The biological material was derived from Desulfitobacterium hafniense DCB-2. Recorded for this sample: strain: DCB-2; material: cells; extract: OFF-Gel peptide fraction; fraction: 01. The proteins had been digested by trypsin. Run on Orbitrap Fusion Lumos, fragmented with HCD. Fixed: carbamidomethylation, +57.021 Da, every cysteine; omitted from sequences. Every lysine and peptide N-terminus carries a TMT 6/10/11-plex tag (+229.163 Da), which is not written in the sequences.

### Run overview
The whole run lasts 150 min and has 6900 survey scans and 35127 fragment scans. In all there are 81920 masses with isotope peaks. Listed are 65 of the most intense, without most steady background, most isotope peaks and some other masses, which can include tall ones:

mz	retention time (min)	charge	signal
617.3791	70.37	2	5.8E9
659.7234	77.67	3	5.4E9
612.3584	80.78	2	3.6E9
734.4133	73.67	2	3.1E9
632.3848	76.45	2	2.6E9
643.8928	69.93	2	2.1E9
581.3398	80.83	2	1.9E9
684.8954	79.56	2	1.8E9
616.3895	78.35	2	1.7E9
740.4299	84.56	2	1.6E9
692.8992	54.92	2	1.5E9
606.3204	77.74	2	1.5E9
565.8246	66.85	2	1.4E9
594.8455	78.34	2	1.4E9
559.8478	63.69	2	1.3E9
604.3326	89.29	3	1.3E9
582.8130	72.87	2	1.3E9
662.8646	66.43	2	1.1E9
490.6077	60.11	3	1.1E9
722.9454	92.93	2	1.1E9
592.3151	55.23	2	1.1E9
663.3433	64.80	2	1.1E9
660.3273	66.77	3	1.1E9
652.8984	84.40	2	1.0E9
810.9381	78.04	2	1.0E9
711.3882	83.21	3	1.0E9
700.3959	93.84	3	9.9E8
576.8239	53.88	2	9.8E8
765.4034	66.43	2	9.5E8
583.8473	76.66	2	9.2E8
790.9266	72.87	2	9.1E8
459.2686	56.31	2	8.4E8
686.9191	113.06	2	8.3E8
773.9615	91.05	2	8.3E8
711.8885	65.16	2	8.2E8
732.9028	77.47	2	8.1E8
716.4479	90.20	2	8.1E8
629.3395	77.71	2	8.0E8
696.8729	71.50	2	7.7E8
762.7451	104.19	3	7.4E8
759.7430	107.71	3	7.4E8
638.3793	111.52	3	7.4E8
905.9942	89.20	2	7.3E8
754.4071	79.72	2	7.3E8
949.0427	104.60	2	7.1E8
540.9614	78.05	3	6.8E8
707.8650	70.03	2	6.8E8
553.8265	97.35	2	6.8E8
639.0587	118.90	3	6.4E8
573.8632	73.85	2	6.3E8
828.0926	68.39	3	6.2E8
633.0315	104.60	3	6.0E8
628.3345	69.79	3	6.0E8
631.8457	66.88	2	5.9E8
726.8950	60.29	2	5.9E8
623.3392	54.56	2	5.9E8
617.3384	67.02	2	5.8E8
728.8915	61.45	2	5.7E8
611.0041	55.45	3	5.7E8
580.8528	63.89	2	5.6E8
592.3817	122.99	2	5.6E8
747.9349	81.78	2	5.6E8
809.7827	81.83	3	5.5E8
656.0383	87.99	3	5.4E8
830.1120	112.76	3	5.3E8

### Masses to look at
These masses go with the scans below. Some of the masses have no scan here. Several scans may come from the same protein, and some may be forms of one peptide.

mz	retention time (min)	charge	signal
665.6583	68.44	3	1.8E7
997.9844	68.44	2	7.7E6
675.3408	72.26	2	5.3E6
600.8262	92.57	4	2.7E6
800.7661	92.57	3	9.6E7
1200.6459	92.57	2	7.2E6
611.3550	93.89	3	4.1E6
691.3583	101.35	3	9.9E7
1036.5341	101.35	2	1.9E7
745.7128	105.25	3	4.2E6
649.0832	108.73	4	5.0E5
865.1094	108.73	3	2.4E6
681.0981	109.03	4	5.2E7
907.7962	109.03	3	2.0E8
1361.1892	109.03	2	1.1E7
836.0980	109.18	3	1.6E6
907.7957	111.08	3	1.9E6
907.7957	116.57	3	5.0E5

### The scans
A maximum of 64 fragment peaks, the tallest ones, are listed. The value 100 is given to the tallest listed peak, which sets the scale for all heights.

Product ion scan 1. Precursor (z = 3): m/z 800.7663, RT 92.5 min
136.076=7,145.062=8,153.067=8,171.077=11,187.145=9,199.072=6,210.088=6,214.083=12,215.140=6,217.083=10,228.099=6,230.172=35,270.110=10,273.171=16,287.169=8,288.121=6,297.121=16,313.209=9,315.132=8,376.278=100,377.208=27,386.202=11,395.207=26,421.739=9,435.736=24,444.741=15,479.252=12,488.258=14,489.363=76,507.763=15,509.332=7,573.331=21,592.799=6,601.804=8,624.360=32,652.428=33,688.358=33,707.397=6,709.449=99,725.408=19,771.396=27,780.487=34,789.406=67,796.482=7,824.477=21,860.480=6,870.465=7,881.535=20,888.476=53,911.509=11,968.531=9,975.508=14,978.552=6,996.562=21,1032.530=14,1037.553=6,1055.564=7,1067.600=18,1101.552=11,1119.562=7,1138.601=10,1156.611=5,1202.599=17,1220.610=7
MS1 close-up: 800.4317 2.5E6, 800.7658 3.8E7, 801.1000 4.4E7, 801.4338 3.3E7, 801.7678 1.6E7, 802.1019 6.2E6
Fragment ions:
| m/z | ion |
|---|---|
| 376.278 | y1 |
| 489.363 | y2 |
| 652.428 | y3 |
| 709.449 | y4 |
| 780.487 | y5 |
| 881.535 | y6 |
| 996.562 | y7 |
| 1067.600 | y8 |
| 377.208 | b1 |
| 573.331 | b3 |
| 688.358 | b4 |
| 789.406 | b5 |
| 888.476 | b6 |
| 975.508 | b7 |
| 1032.530 | b8 |
| 1119.562 | b9 |
| 1220.610 | b10 |
| 978.552 | y7-H2O |
| 509.332 | b3-CH4SO |
| 624.360 | b4-CH4SO |
| 725.408 | b5-CH4SO |
| 771.396 | b5-H2O |
| 824.477 | b6-CH4SO |
| 870.465 | b6-H2O |
| 911.509 | b7-CH4SO |
| 968.531 | b8-CH4SO |
| 1055.564 | b9-CH4SO |
| 1101.552 | b9-H2O |
| 1156.611 | b10-CH4SO |
| 1202.599 | b10-H2O |
| 860.480 | a6 |
| 145.062 | int(SG) |
| 187.145 | int(TL-CO) |
| 199.072 | int(DT-H2O) |
| 215.140 | int(TL) |
| 217.083 | int(DT) |
| 270.110 | int(ADT-H2O) |
| 288.121 | int(ADT) |
| 136.076 | immonium Y |
| 230.172 | tag ion |
Rank 1: M(ox)PVDTVSGSTLADTAGYIK
Probability correct: 99%
Alternatives: none close

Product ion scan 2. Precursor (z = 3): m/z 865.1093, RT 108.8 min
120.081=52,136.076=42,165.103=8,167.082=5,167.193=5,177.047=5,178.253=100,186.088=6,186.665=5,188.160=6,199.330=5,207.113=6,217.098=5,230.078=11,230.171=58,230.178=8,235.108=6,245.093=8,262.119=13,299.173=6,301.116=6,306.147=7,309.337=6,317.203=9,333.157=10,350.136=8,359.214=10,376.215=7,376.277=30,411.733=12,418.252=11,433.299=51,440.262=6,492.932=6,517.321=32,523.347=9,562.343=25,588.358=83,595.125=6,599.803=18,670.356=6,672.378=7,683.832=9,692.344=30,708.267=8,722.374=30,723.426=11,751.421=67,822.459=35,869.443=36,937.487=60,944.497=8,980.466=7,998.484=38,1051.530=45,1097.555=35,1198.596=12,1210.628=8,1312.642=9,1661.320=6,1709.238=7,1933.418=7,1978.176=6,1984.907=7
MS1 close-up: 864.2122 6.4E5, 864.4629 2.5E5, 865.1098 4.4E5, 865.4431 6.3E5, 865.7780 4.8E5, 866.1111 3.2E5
Fragment ions:
| m/z | ion |
|---|---|
| 376.277 | y1 |
| 433.299 | y2 |
| 562.343 | y3 |
| 722.374 | y4 |
| 869.443 | y5 |
| 998.484 | y6 |
| 1097.555 | y7 |
| 1210.628 | y8 |
| 317.203 | b1 |
| 418.252 | b2 |
| 517.321 | b3 |
| 588.358 | b4 |
| 751.421 | b5 |
| 822.459 | b6 |
| 937.487 | b7 |
| 1051.530 | b8 |
| 1198.596 | b9 |
| 1312.642 | b10 |
| 980.466 | y6-H2O |
| 723.426 | a5 |
| 186.088 | int(NA) |
| 207.113 | int(AY-CO) |
| 230.078 | int(DN) |
| 235.108 | int(AY) |
| 262.119 | int(NF) |
| 299.173 | int(NAI) |
| 301.116 | int(ADN) |
| 306.147 | int(AYA) |
| 333.157 | int(FNA) |
| 350.136 | int(YAD) |
| 120.081 | immonium F |
| 136.076 | immonium Y |
| 230.171 | tag ion |
Rank 1: STVAYADNFNAIVEFCEGK
Probability correct: 99%
Alternatives: none close

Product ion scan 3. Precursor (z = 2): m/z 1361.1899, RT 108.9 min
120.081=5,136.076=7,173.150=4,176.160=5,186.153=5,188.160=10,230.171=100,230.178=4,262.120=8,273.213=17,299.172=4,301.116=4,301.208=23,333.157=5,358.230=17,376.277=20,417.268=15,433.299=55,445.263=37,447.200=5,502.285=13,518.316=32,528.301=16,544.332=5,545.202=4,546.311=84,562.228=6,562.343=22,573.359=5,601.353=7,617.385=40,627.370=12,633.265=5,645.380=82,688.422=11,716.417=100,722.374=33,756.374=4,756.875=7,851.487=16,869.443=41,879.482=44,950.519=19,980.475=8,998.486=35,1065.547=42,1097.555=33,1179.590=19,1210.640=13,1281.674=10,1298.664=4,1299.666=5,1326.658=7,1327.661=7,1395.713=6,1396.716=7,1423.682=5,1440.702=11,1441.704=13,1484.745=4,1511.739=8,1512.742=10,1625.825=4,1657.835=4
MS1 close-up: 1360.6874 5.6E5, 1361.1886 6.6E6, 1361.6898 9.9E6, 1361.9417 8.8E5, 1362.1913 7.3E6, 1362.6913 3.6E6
Relative to scan 2, the neutral mass is about 128.06 Da heavier. Shared peaks include that scan's y1, y2, y3, y4, y5, y6, y7 and y8. Shifted by that mass: scan 2's b1 to 445.263 (b3 here), b2 to 546.311 (b4 here), b3 to 645.380 (b5 here), b4 to 716.417 (b6 here), b5 to 879.482 (b7 here).
Fragment ions:
| m/z | ion |
|---|---|
| 376.277 | y1 |
| 433.299 | y2 |
| 562.343 | y3 |
| 722.374 | y4 |
| 869.443 | y5 |
| 998.486 | y6 |
| 1097.555 | y7 |
| 1210.640 | y8 |
| 1281.674 | y9 |
| 1395.713 | y10 |
| 301.208 | b1 |
| 358.230 | b2 |
| 445.263 | b3 |
| 546.311 | b4 |
| 645.380 | b5 |
| 716.417 | b6 |
| 879.482 | b7 |
| 950.519 | b8 |
| 1065.547 | b9 |
| 1179.590 | b10 |
| 1326.658 | b11 |
| 1440.702 | b12 |
| 1511.739 | b13 |
| 544.332 | y3-H2O |
| 980.475 | y6-H2O |
| 528.301 | b4-H2O |
| 627.370 | b5-H2O |
| 1423.682 | b12-NH3 |
| 273.213 | a1 |
| 417.268 | a3 |
| 518.316 | a4 |
| 617.385 | a5 |
| 688.422 | a6 |
| 851.487 | a7 |
| 1298.664 | a11 |
| 262.120 | int(NF) |
| 299.172 | int(NAI) |
| 301.116 | int(ADN) |
| 333.157 | int(FNA) |
| 447.200 | int(NFNA) |
| 120.081 | immonium F |
| 136.076 | immonium Y |
| 230.171 | tag ion |
| 1299.666 | a11+i |
| 1327.661 | b11+i |
| 1396.716 | y10+i |
| 1441.704 | b12+i |
| 1512.742 | b13+i |
Rank 1: AGSTVAYADNFNAIVEFCEGK
Probability correct: 99%
Alternatives: none close

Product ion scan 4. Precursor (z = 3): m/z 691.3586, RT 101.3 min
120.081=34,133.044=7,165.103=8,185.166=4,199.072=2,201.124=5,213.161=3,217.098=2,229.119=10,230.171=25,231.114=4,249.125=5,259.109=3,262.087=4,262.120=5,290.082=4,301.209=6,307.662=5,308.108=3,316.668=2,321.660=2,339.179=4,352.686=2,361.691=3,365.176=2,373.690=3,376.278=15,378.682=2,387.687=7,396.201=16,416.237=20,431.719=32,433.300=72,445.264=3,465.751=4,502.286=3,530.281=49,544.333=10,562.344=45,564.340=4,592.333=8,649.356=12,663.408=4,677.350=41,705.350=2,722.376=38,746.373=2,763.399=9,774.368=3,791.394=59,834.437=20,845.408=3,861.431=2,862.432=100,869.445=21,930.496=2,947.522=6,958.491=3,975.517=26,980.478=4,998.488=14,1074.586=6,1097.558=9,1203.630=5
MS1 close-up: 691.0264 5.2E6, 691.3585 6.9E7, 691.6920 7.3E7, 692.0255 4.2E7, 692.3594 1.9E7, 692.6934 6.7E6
Relative to scan 2, this peptide measures about 521.25 Da lighter. The peaks in common include scan 2's y1, y2, y3, y4, y5, y6 and y7. Moved by the same mass: scan 2's b6 to 301.209 (b1 here), b7 to 416.237 (b2 here), b8 to 530.281 (b3 here), b9 to 677.350 (b4 here), b10 to 791.394 (b5 here).
Fragment ions:
| m/z | ion |
|---|---|
| 376.278 | y1 |
| 433.300 | y2 |
| 562.344 | y3 |
| 722.376 | y4 |
| 361.691 | y4²⁺ |
| 869.445 | y5 |
| 998.488 | y6 |
| 1097.558 | y7 |
| 301.209 | b1 |
| 416.237 | b2 |
| 530.281 | b3 |
| 677.350 | b4 |
| 791.394 | b5 |
| 862.432 | b6 |
| 975.517 | b7 |
| 1074.586 | b8 |
| 1203.630 | b9 |
| 544.333 | y3-H2O |
| 705.350 | y4-NH3 |
| 352.686 | y4-H2O²⁺ |
| 980.478 | y6-H2O |
| 774.368 | b5-NH3 |
| 845.408 | b6-NH3 |
| 958.491 | b7-NH3 |
| 502.286 | a3 |
| 649.356 | a4 |
| 763.399 | a5 |
| 834.437 | a6 |
| 947.522 | a7 |
| 185.166 | int(IV-CO) |
| 201.124 | int(VE-CO) |
| 213.161 | int(IV) |
| 229.119 | int(VE) |
| 262.087 | int(CE-CO) |
| 262.120 | int(NF) |
| 290.082 | int(CE) |
| 308.108 | int(FC) |
| 120.081 | immonium F |
| 133.044 | immonium C(cam) |
| 230.171 | tag ion |
Rank 1: ADNFNAIVEFCEGK
Probability correct: 99%
Alternatives: none close

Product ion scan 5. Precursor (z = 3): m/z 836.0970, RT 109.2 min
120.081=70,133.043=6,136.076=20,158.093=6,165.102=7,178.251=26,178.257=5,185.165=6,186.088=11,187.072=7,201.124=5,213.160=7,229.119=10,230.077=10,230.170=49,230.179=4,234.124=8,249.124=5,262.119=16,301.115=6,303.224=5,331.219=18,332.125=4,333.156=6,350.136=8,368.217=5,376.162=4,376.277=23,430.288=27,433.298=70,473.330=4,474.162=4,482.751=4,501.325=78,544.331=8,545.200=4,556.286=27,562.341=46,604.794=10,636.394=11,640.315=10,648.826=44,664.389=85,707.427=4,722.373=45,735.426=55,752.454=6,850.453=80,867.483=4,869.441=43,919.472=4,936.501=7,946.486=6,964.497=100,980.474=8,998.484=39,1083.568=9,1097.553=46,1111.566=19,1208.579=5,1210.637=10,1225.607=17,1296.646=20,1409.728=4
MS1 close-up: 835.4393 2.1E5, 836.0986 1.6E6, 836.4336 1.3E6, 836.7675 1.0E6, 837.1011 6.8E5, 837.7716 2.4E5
Relative to scan 2, this peptide measures about 87.04 Da lighter. Recurring here: that scan's y1, y2, y3, y4, y5, y6, y7 and y8. Shifted by that mass: scan 2's b2 to 331.219 (b1 here), b3 to 430.288 (b2 here), b4 to 501.325 (b3 here), b5 to 664.389 (b4 here), b6 to 735.426 (b5 here).
Fragment ions:
| m/z | ion |
|---|---|
| 376.277 | y1 |
| 433.298 | y2 |
| 562.341 | y3 |
| 722.373 | y4 |
| 869.441 | y5 |
| 998.484 | y6 |
| 1097.553 | y7 |
| 1210.637 | y8 |
| 331.219 | b1 |
| 430.288 | b2 |
| 501.325 | b3 |
| 664.389 | b4 |
| 735.426 | b5 |
| 850.453 | b6 |
| 964.497 | b7 |
| 1111.566 | b8 |
| 1225.607 | b9 |
| 1296.646 | b10 |
| 1409.728 | b11 |
| 544.331 | y3-H2O |
| 980.474 | y6-H2O |
| 946.486 | b7-H2O |
| 1208.579 | b9-NH3 |
| 303.224 | a1 |
| 473.330 | a3 |
| 636.394 | a4 |
| 707.427 | a5 |
| 936.501 | a7 |
| 1083.568 | a8 |
| 158.093 | int(NA-CO) |
| 185.165 | int(IV-CO) |
| 186.088 | int(NA) |
| 187.072 | int(AD) |
| 201.124 | int(VE-CO) |
| 213.160 | int(IV) |
| 229.119 | int(VE) |
| 230.077 | int(DN) |
| 234.124 | int(NF-CO) |
| 262.119 | int(NF) |
| 301.115 | int(ADN) |
| 333.156 | int(FNA) |
| 350.136 | int(YAD) |
| 376.162 | int(NFN) |
| 120.081 | immonium F |
| 133.043 | immonium C(cam) |
| 136.076 | immonium Y |
| 230.170 | tag ion |
Rank 1: TVAYADNFNAIVEFCEGK
Probability correct: 99%
Alternatives: none close

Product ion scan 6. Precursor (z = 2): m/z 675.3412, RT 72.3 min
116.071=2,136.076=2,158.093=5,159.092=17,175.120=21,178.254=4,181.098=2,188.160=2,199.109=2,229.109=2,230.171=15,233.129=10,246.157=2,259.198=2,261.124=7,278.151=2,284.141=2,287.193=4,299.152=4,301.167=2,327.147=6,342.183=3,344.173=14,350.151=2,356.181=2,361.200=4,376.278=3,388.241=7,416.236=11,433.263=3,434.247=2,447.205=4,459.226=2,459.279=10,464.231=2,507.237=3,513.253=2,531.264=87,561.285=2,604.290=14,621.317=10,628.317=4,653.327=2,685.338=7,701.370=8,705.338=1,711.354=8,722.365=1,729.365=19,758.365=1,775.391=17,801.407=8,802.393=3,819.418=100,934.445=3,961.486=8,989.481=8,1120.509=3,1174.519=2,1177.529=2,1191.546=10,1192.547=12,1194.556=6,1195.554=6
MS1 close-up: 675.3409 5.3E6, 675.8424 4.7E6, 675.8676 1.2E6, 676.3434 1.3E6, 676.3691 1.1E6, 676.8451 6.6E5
Fragment ions:
| m/z | ion |
|---|---|
| 175.120 | y1 |
| 361.200 | y2 |
| 621.317 | y4 |
| 722.365 | y5 |
| 819.418 | y6 |
| 934.445 | y7 |
| 287.193 | b1 |
| 416.236 | b2 |
| 531.264 | b3 |
| 628.317 | b4 |
| 729.365 | b5 |
| 989.481 | b7 |
| 158.093 | y1-NH3 |
| 344.173 | y2-NH3 |
| 507.237 | y3-NH3 |
| 604.290 | y4-NH3 |
| 705.338 | y5-NH3 |
| 801.407 | y6-H2O |
| 802.393 | y6-NH3 |
| 513.253 | b3-H2O |
| 711.354 | b5-H2O |
| 259.198 | a1 |
| 388.241 | a2 |
| 701.370 | a5 |
| 961.486 | a7 |
| 181.098 | int(PT-H2O) |
| 199.109 | int(PT) |
| 233.129 | int(PY-CO) |
| 261.124 | int(PY) |
| 350.151 | int(YW) |
| 447.205 | int(PYW) |
| 459.226 | int(PTPY) |
| 136.076 | immonium Y |
| 159.092 | immonium W |
| 230.171 | tag ion |
Rank 1: GEDPTPYWR
Probability correct: 99%
Alternatives: none close

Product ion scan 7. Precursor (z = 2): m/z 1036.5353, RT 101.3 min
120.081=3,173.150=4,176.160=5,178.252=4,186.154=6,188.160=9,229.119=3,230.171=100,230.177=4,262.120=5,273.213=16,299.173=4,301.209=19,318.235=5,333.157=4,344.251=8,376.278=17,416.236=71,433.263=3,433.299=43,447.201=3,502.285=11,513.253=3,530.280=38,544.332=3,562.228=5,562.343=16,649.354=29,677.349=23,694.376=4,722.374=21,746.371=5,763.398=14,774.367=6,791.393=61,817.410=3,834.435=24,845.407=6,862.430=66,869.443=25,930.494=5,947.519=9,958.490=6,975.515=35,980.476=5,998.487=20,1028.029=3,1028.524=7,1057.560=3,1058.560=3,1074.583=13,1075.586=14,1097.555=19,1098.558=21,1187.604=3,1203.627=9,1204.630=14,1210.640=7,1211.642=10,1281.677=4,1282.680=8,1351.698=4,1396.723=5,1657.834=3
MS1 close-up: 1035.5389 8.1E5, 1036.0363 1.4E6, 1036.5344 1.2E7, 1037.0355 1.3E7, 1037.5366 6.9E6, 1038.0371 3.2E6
The same neutral mass as scan 4, in a different charge state and at about the same time. Recurring here: scan 4's b9, y1, y2, y3, y4, y5, y6 and y7.
Fragment ions:
| m/z | ion |
|---|---|
| 376.278 | y1 |
| 433.299 | y2 |
| 562.343 | y3 |
| 722.374 | y4 |
| 869.443 | y5 |
| 998.487 | y6 |
| 1097.555 | y7 |
| 1210.640 | y8 |
| 1281.677 | y9 |
| 301.209 | b1 |
| 416.236 | b2 |
| 530.280 | b3 |
| 677.349 | b4 |
| 791.393 | b5 |
| 862.430 | b6 |
| 975.515 | b7 |
| 1074.583 | b8 |
| 1203.627 | b9 |
| 544.332 | y3-H2O |
| 980.476 | y6-H2O |
| 513.253 | b3-NH3 |
| 774.367 | b5-NH3 |
| 845.407 | b6-NH3 |
| 958.490 | b7-NH3 |
| 1057.560 | b8-NH3 |
| 273.213 | a1 |
| 502.285 | a3 |
| 649.354 | a4 |
| 763.398 | a5 |
| 834.435 | a6 |
| 947.519 | a7 |
| 1028.029 | parent-NH3²⁺ |
| 229.119 | int(VE) |
| 262.120 | int(NF) |
| 299.173 | int(NAI) |
| 333.157 | int(FNA) |
| 447.201 | int(NFNA) |
| 120.081 | immonium F |
| 230.171 | tag ion |
| 1028.524 | parent-NH3²⁺+i |
| 1058.560 | b8-NH3+i |
| 1075.586 | b8+i |
| 1098.558 | y7+i |
| 1204.630 | b9+i |
| 1211.642 | y8+i |
Rank 1: ADNFNAIVEFCEGK
Probability correct: 99%
Alternatives: none close

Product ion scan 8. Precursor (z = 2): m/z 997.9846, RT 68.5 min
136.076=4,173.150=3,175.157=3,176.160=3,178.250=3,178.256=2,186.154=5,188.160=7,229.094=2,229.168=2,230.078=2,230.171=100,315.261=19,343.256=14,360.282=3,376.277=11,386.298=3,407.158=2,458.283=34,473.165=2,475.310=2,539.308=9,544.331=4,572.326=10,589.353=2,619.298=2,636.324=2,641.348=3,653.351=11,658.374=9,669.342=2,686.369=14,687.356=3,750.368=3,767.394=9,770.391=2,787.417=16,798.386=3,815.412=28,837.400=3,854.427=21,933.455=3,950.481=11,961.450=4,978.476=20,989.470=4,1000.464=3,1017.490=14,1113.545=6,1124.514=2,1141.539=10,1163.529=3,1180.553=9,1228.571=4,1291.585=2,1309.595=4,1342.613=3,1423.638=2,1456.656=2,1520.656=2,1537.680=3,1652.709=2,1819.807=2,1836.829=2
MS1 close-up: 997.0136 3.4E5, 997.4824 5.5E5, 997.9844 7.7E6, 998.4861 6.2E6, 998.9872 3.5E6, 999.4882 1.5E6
Fragment ions:
| m/z | ion |
|---|---|
| 376.277 | y1 |
| 539.308 | y2 |
| 653.351 | y3 |
| 767.394 | y4 |
| 854.427 | y5 |
| 1017.490 | y6 |
| 1180.553 | y7 |
| 1309.595 | y8 |
| 1423.638 | y9 |
| 1537.680 | y10 |
| 1652.709 | y11 |
| 343.256 | b1 |
| 458.283 | b2 |
| 572.326 | b3 |
| 686.369 | b4 |
| 815.412 | b5 |
| 978.476 | b6 |
| 1141.539 | b7 |
| 1228.571 | b8 |
| 1342.613 | b9 |
| 1456.656 | b10 |
| 636.324 | y3-NH3 |
| 750.368 | y4-NH3 |
| 837.400 | y5-NH3 |
| 1000.464 | y6-NH3 |
| 1163.529 | y7-NH3 |
| 1291.585 | y8-H2O |
| 1520.656 | y10-NH3 |
| 669.342 | b4-NH3 |
| 798.386 | b5-NH3 |
| 961.450 | b6-NH3 |
| 1124.514 | b7-NH3 |
| 315.261 | a1 |
| 544.331 | a3 |
| 658.374 | a4 |
| 787.417 | a5 |
| 950.481 | a6 |
| 1113.545 | a7 |
| 989.470 | parent-NH3²⁺ |
| 229.094 | int(NN) |
| 230.078 | int(DN) |
| 407.158 | int(NEY) |
| 473.165 | int(DNNE) |
| 136.076 | immonium Y |
| 230.171 | tag ion |
Rank 1: IDNNEYYSNNM(diox)K
Probability correct: 90%
Alternatives: none close

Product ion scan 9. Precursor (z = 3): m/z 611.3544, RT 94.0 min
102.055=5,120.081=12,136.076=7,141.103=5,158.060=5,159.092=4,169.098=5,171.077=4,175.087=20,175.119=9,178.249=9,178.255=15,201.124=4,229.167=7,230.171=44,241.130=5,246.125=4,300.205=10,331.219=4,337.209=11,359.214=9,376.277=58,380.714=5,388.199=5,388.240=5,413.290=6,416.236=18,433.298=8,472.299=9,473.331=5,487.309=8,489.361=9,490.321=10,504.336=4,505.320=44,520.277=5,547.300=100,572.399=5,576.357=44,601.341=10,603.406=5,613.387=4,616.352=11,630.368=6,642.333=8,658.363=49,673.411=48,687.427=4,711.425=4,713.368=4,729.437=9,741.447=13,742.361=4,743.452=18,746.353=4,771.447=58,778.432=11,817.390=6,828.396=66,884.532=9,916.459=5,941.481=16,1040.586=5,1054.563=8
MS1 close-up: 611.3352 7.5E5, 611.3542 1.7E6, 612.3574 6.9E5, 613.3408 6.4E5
Fragment ions:
| m/z | ion |
|---|---|
| 376.277 | y1 |
| 505.320 | y2 |
| 576.357 | y3 |
| 673.411 | y4 |
| 337.209 | y4²⁺ |
| 359.214 | b1 |
| 472.299 | b2 |
| 601.341 | b3 |
| 658.363 | b4 |
| 771.447 | b5 |
| 884.532 | b6 |
| 487.309 | y2-H2O |
| 1040.586 | b8-H2O |
| 331.219 | a1 |
| 630.368 | a4 |
| 743.452 | a5 |
| 141.103 | int(PA-CO) |
| 169.098 | int(PA) |
| 201.124 | int(LS) |
| 102.055 | immonium E |
| 230.171 | tag ion |
Rank 1: ELEGILSSTPAEK
Probability correct: 99%
Alternatives: none close

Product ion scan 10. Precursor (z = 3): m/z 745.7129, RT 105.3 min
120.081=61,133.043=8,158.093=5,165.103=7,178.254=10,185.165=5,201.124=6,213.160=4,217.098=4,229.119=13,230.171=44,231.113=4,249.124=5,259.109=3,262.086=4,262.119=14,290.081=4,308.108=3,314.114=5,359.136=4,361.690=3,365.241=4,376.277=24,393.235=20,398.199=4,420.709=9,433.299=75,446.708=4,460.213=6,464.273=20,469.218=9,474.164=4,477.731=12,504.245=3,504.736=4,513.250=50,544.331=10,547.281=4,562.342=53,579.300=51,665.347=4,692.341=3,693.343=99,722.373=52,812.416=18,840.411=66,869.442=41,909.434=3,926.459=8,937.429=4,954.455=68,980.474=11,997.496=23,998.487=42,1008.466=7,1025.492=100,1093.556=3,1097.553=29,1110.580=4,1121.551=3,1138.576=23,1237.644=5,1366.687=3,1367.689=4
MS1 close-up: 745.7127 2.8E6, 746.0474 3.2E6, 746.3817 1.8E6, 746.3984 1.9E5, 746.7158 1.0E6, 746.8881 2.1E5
Relative to scan 7, this peptide measures about 163.06 Da heavier. Recurring here: that scan's y1, y2, y3, y4, y5, y6 and y7. Shifted by that mass: that scan's b1 to 464.273 (b2 here), b2 to 579.300 (b3 here), b3 to 693.343 (b4 here), b4 to 840.411 (b5 here), b5 to 954.455 (b6 here).
Fragment ions:
| m/z | ion |
|---|---|
| 376.277 | y1 |
| 433.299 | y2 |
| 562.342 | y3 |
| 722.373 | y4 |
| 361.690 | y4²⁺ |
| 869.442 | y5 |
| 998.487 | y6 |
| 1097.553 | y7 |
| 393.235 | b1 |
| 464.273 | b2 |
| 579.300 | b3 |
| 693.343 | b4 |
| 840.411 | b5 |
| 954.455 | b6 |
| 1025.492 | b7 |
| 1138.576 | b8 |
| 1237.644 | b9 |
| 1366.687 | b10 |
| 544.331 | y3-H2O |
| 980.474 | y6-H2O |
| 937.429 | b6-NH3 |
| 1008.466 | b7-NH3 |
| 1121.551 | b8-NH3 |
| 365.241 | a1 |
| 665.347 | a4 |
| 812.416 | a5 |
| 926.459 | a6 |
| 997.496 | a7 |
| 1110.580 | a8 |
| 185.165 | int(IV-CO) |
| 201.124 | int(VE-CO) |
| 213.160 | int(IV) |
| 229.119 | int(VE) |
| 262.086 | int(CE-CO) |
| 262.119 | int(NF) |
| 290.081 | int(CE) |
| 308.108 | int(FC) |
| 120.081 | immonium F |
| 133.043 | immonium C(cam) |
| 230.171 | tag ion |
| 1367.689 | b10+i |
Rank 1: YADNFNAIVEFCEGK
Probability correct: 99%
Alternatives: none close

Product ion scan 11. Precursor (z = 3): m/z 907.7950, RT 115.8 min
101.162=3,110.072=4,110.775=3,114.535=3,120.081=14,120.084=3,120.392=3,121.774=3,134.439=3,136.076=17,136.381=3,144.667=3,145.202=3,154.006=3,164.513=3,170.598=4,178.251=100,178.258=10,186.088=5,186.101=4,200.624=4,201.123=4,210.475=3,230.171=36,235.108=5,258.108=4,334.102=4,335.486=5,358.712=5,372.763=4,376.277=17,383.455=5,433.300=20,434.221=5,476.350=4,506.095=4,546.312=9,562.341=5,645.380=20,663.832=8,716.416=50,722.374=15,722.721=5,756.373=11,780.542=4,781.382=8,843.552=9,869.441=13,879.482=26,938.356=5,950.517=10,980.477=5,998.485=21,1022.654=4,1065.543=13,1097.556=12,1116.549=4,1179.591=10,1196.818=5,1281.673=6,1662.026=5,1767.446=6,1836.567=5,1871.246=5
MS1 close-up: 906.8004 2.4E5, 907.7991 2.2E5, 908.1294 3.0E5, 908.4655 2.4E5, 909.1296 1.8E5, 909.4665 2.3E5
The same neutral mass as scan 3, at another charge, but 7 min later. The peaks in common include that scan's y1, y2, y3, y4, y5, y6, y7 and y9.
Fragment ions:
| m/z | ion |
|---|---|
| 376.277 | y1 |
| 433.300 | y2 |
| 562.341 | y3 |
| 722.374 | y4 |
| 869.441 | y5 |
| 998.485 | y6 |
| 1097.556 | y7 |
| 1281.673 | y9 |
| 546.312 | b4 |
| 645.380 | b5 |
| 716.416 | b6 |
| 879.482 | b7 |
| 950.517 | b8 |
| 1065.543 | b9 |
| 1179.591 | b10 |
| 980.477 | y6-H2O |
| 186.088 | int(NA) |
| 201.123 | int(TV) |
| 235.108 | int(AY) |
| 120.081 | immonium F |
| 136.076 | immonium Y |
| 230.171 | tag ion |
Rank 1: AGSTVAYADNFNAIVEFCEGK
Probability correct: 99%
Alternatives: none close

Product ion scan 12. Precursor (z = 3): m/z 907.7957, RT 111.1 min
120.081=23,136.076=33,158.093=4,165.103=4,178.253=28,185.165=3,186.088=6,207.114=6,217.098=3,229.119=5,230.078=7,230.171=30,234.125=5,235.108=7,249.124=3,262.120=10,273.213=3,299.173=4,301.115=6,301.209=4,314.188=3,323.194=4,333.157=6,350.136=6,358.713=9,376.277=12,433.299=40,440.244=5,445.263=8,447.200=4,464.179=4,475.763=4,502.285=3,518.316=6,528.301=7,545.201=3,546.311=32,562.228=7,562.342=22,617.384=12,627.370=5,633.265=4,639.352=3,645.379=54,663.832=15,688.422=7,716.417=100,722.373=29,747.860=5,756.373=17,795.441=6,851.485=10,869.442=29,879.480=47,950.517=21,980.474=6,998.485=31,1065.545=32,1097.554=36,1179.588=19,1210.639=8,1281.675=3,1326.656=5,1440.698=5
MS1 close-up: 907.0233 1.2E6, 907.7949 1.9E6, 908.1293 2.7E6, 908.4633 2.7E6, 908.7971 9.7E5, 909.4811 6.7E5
The same neutral mass as scan 3, in a different charge state, but 2 min later. The peaks in common include scan 3's y2, y3, y4, y5, y6, y7, y8 and y9.
Fragment ions:
| m/z | ion |
|---|---|
| 376.277 | y1 |
| 433.299 | y2 |
| 562.342 | y3 |
| 722.373 | y4 |
| 869.442 | y5 |
| 998.485 | y6 |
| 1097.554 | y7 |
| 1210.639 | y8 |
| 1281.675 | y9 |
| 301.209 | b1 |
| 445.263 | b3 |
| 546.311 | b4 |
| 645.379 | b5 |
| 716.417 | b6 |
| 879.480 | b7 |
| 950.517 | b8 |
| 1065.545 | b9 |
| 1179.588 | b10 |
| 1326.656 | b11 |
| 1440.698 | b12 |
| 980.474 | y6-H2O |
| 528.301 | b4-H2O |
| 627.370 | b5-H2O |
| 273.213 | a1 |
| 518.316 | a4 |
| 617.384 | a5 |
| 688.422 | a6 |
| 851.485 | a7 |
| 158.093 | int(NA-CO) |
| 186.088 | int(NA) |
| 207.114 | int(AY-CO) |
| 229.119 | int(VE) |
| 230.078 | int(DN) |
| 234.125 | int(NF-CO) |
| 235.108 | int(AY) |
| 262.120 | int(NF) |
| 299.173 | int(NAI) |
| 301.115 | int(ADN) |
| 333.157 | int(FNA) |
| 350.136 | int(YAD) |
| 447.200 | int(NFNA) |
| 464.179 | int(YADN) |
| 120.081 | immonium F |
| 136.076 | immonium Y |
| 230.171 | tag ion |
Rank 1: AGSTVAYADNFNAIVEFCEGK
Probability correct: 99%
Alternatives: none close

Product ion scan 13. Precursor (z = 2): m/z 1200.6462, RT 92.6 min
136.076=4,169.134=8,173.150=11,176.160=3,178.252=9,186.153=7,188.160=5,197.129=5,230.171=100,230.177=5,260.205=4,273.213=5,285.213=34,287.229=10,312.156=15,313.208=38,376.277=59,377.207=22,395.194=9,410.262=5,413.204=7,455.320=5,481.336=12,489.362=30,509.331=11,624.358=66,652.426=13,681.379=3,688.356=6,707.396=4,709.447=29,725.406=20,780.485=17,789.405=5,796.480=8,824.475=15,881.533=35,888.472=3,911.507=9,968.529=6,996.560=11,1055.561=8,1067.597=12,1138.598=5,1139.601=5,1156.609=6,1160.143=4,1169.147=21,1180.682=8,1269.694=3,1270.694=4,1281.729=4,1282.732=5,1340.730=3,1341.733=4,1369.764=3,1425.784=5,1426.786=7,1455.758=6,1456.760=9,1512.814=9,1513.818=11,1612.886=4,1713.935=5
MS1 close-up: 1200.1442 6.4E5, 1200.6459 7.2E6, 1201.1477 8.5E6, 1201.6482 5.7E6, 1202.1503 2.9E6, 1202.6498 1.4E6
Same neutral mass as scan 1, at another charge and at about the same time. The peaks in common include scan 1's y1, y2, y3, y4, y5, y6, y7 and y8.
Fragment ions:
| m/z | ion |
|---|---|
| 376.277 | y1 |
| 489.362 | y2 |
| 652.426 | y3 |
| 709.447 | y4 |
| 780.485 | y5 |
| 881.533 | y6 |
| 996.560 | y7 |
| 1067.597 | y8 |
| 1180.682 | y9 |
| 1281.729 | y10 |
| 1425.784 | y12 |
| 1512.814 | y13 |
| 377.207 | b1 |
| 688.356 | b4 |
| 789.405 | b5 |
| 888.472 | b6 |
| 410.262 | b2-CH4SO |
| 509.331 | b3-CH4SO |
| 624.358 | b4-CH4SO |
| 725.406 | b5-CH4SO |
| 824.475 | b6-CH4SO |
| 911.507 | b7-CH4SO |
| 968.529 | b8-CH4SO |
| 1055.561 | b9-CH4SO |
| 1156.609 | b10-CH4SO |
| 1269.694 | b11-CH4SO |
| 1340.730 | b12-CH4SO |
| 1455.758 | b13-CH4SO |
| 312.156 | int(PVD) |
| 413.204 | int(PVDT) |
| 136.076 | immonium Y |
| 230.171 | tag ion |
| 1270.694 | b11-CH4SO+i |
| 1282.732 | y10+i |
| 1341.733 | b12-CH4SO+i |
| 1426.786 | y12+i |
| 1456.760 | b13-CH4SO+i |
| 1513.818 | y13+i |
Rank 1: M(ox)PVDTVSGSTLADTAGYIK
Probability correct: 99%
Alternatives: none close

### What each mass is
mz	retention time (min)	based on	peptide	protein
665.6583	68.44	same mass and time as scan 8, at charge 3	IDNNEYYSNNM(diox)K	Uncharacterized protein (B8FRH6)
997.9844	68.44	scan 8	IDNNEYYSNNM(diox)K	Uncharacterized protein (B8FRH6)
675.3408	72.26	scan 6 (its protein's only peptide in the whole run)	GEDPTPYWR	Methylated DNA-protein cysteine methyltransferase (B8FTB7) (rests on one peptide)
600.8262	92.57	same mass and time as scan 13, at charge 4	M(ox)PVDTVSGSTLADTAGYIK	Uncharacterized protein (B8FRH6)
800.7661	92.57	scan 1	M(ox)PVDTVSGSTLADTAGYIK	Uncharacterized protein (B8FRH6)
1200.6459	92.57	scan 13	M(ox)PVDTVSGSTLADTAGYIK	Uncharacterized protein (B8FRH6)
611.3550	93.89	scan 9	ELEGILSSTPAEK	Uncharacterized protein (B8FRH6)
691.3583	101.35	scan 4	ADNFNAIVEFCEGK	Uncharacterized protein (B8FRH6)
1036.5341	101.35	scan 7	ADNFNAIVEFCEGK	Uncharacterized protein (B8FRH6)
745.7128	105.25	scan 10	YADNFNAIVEFCEGK	Uncharacterized protein (B8FRH6)
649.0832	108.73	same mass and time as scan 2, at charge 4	STVAYADNFNAIVEFCEGK	Uncharacterized protein (B8FRH6)
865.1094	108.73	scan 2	STVAYADNFNAIVEFCEGK	Uncharacterized protein (B8FRH6)
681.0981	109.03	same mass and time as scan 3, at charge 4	AGSTVAYADNFNAIVEFCEGK	Uncharacterized protein (B8FRH6)
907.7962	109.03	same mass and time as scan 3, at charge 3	AGSTVAYADNFNAIVEFCEGK	Uncharacterized protein (B8FRH6)
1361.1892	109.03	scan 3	AGSTVAYADNFNAIVEFCEGK	Uncharacterized protein (B8FRH6)
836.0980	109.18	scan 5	TVAYADNFNAIVEFCEGK	Uncharacterized protein (B8FRH6)
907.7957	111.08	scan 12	AGSTVAYADNFNAIVEFCEGK	Uncharacterized protein (B8FRH6)
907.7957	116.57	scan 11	AGSTVAYADNFNAIVEFCEGK	Uncharacterized protein (B8FRH6)

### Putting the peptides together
- Scans 1, 2, 3, 4, 5, 7, 8, 9, 10, 11, 12 and 13: 8 peptides of Uncharacterized protein (Dhaf_3720, B8FRH6). These scans cover residues 104-115, 118-138 and 142-173 of its 183 residues.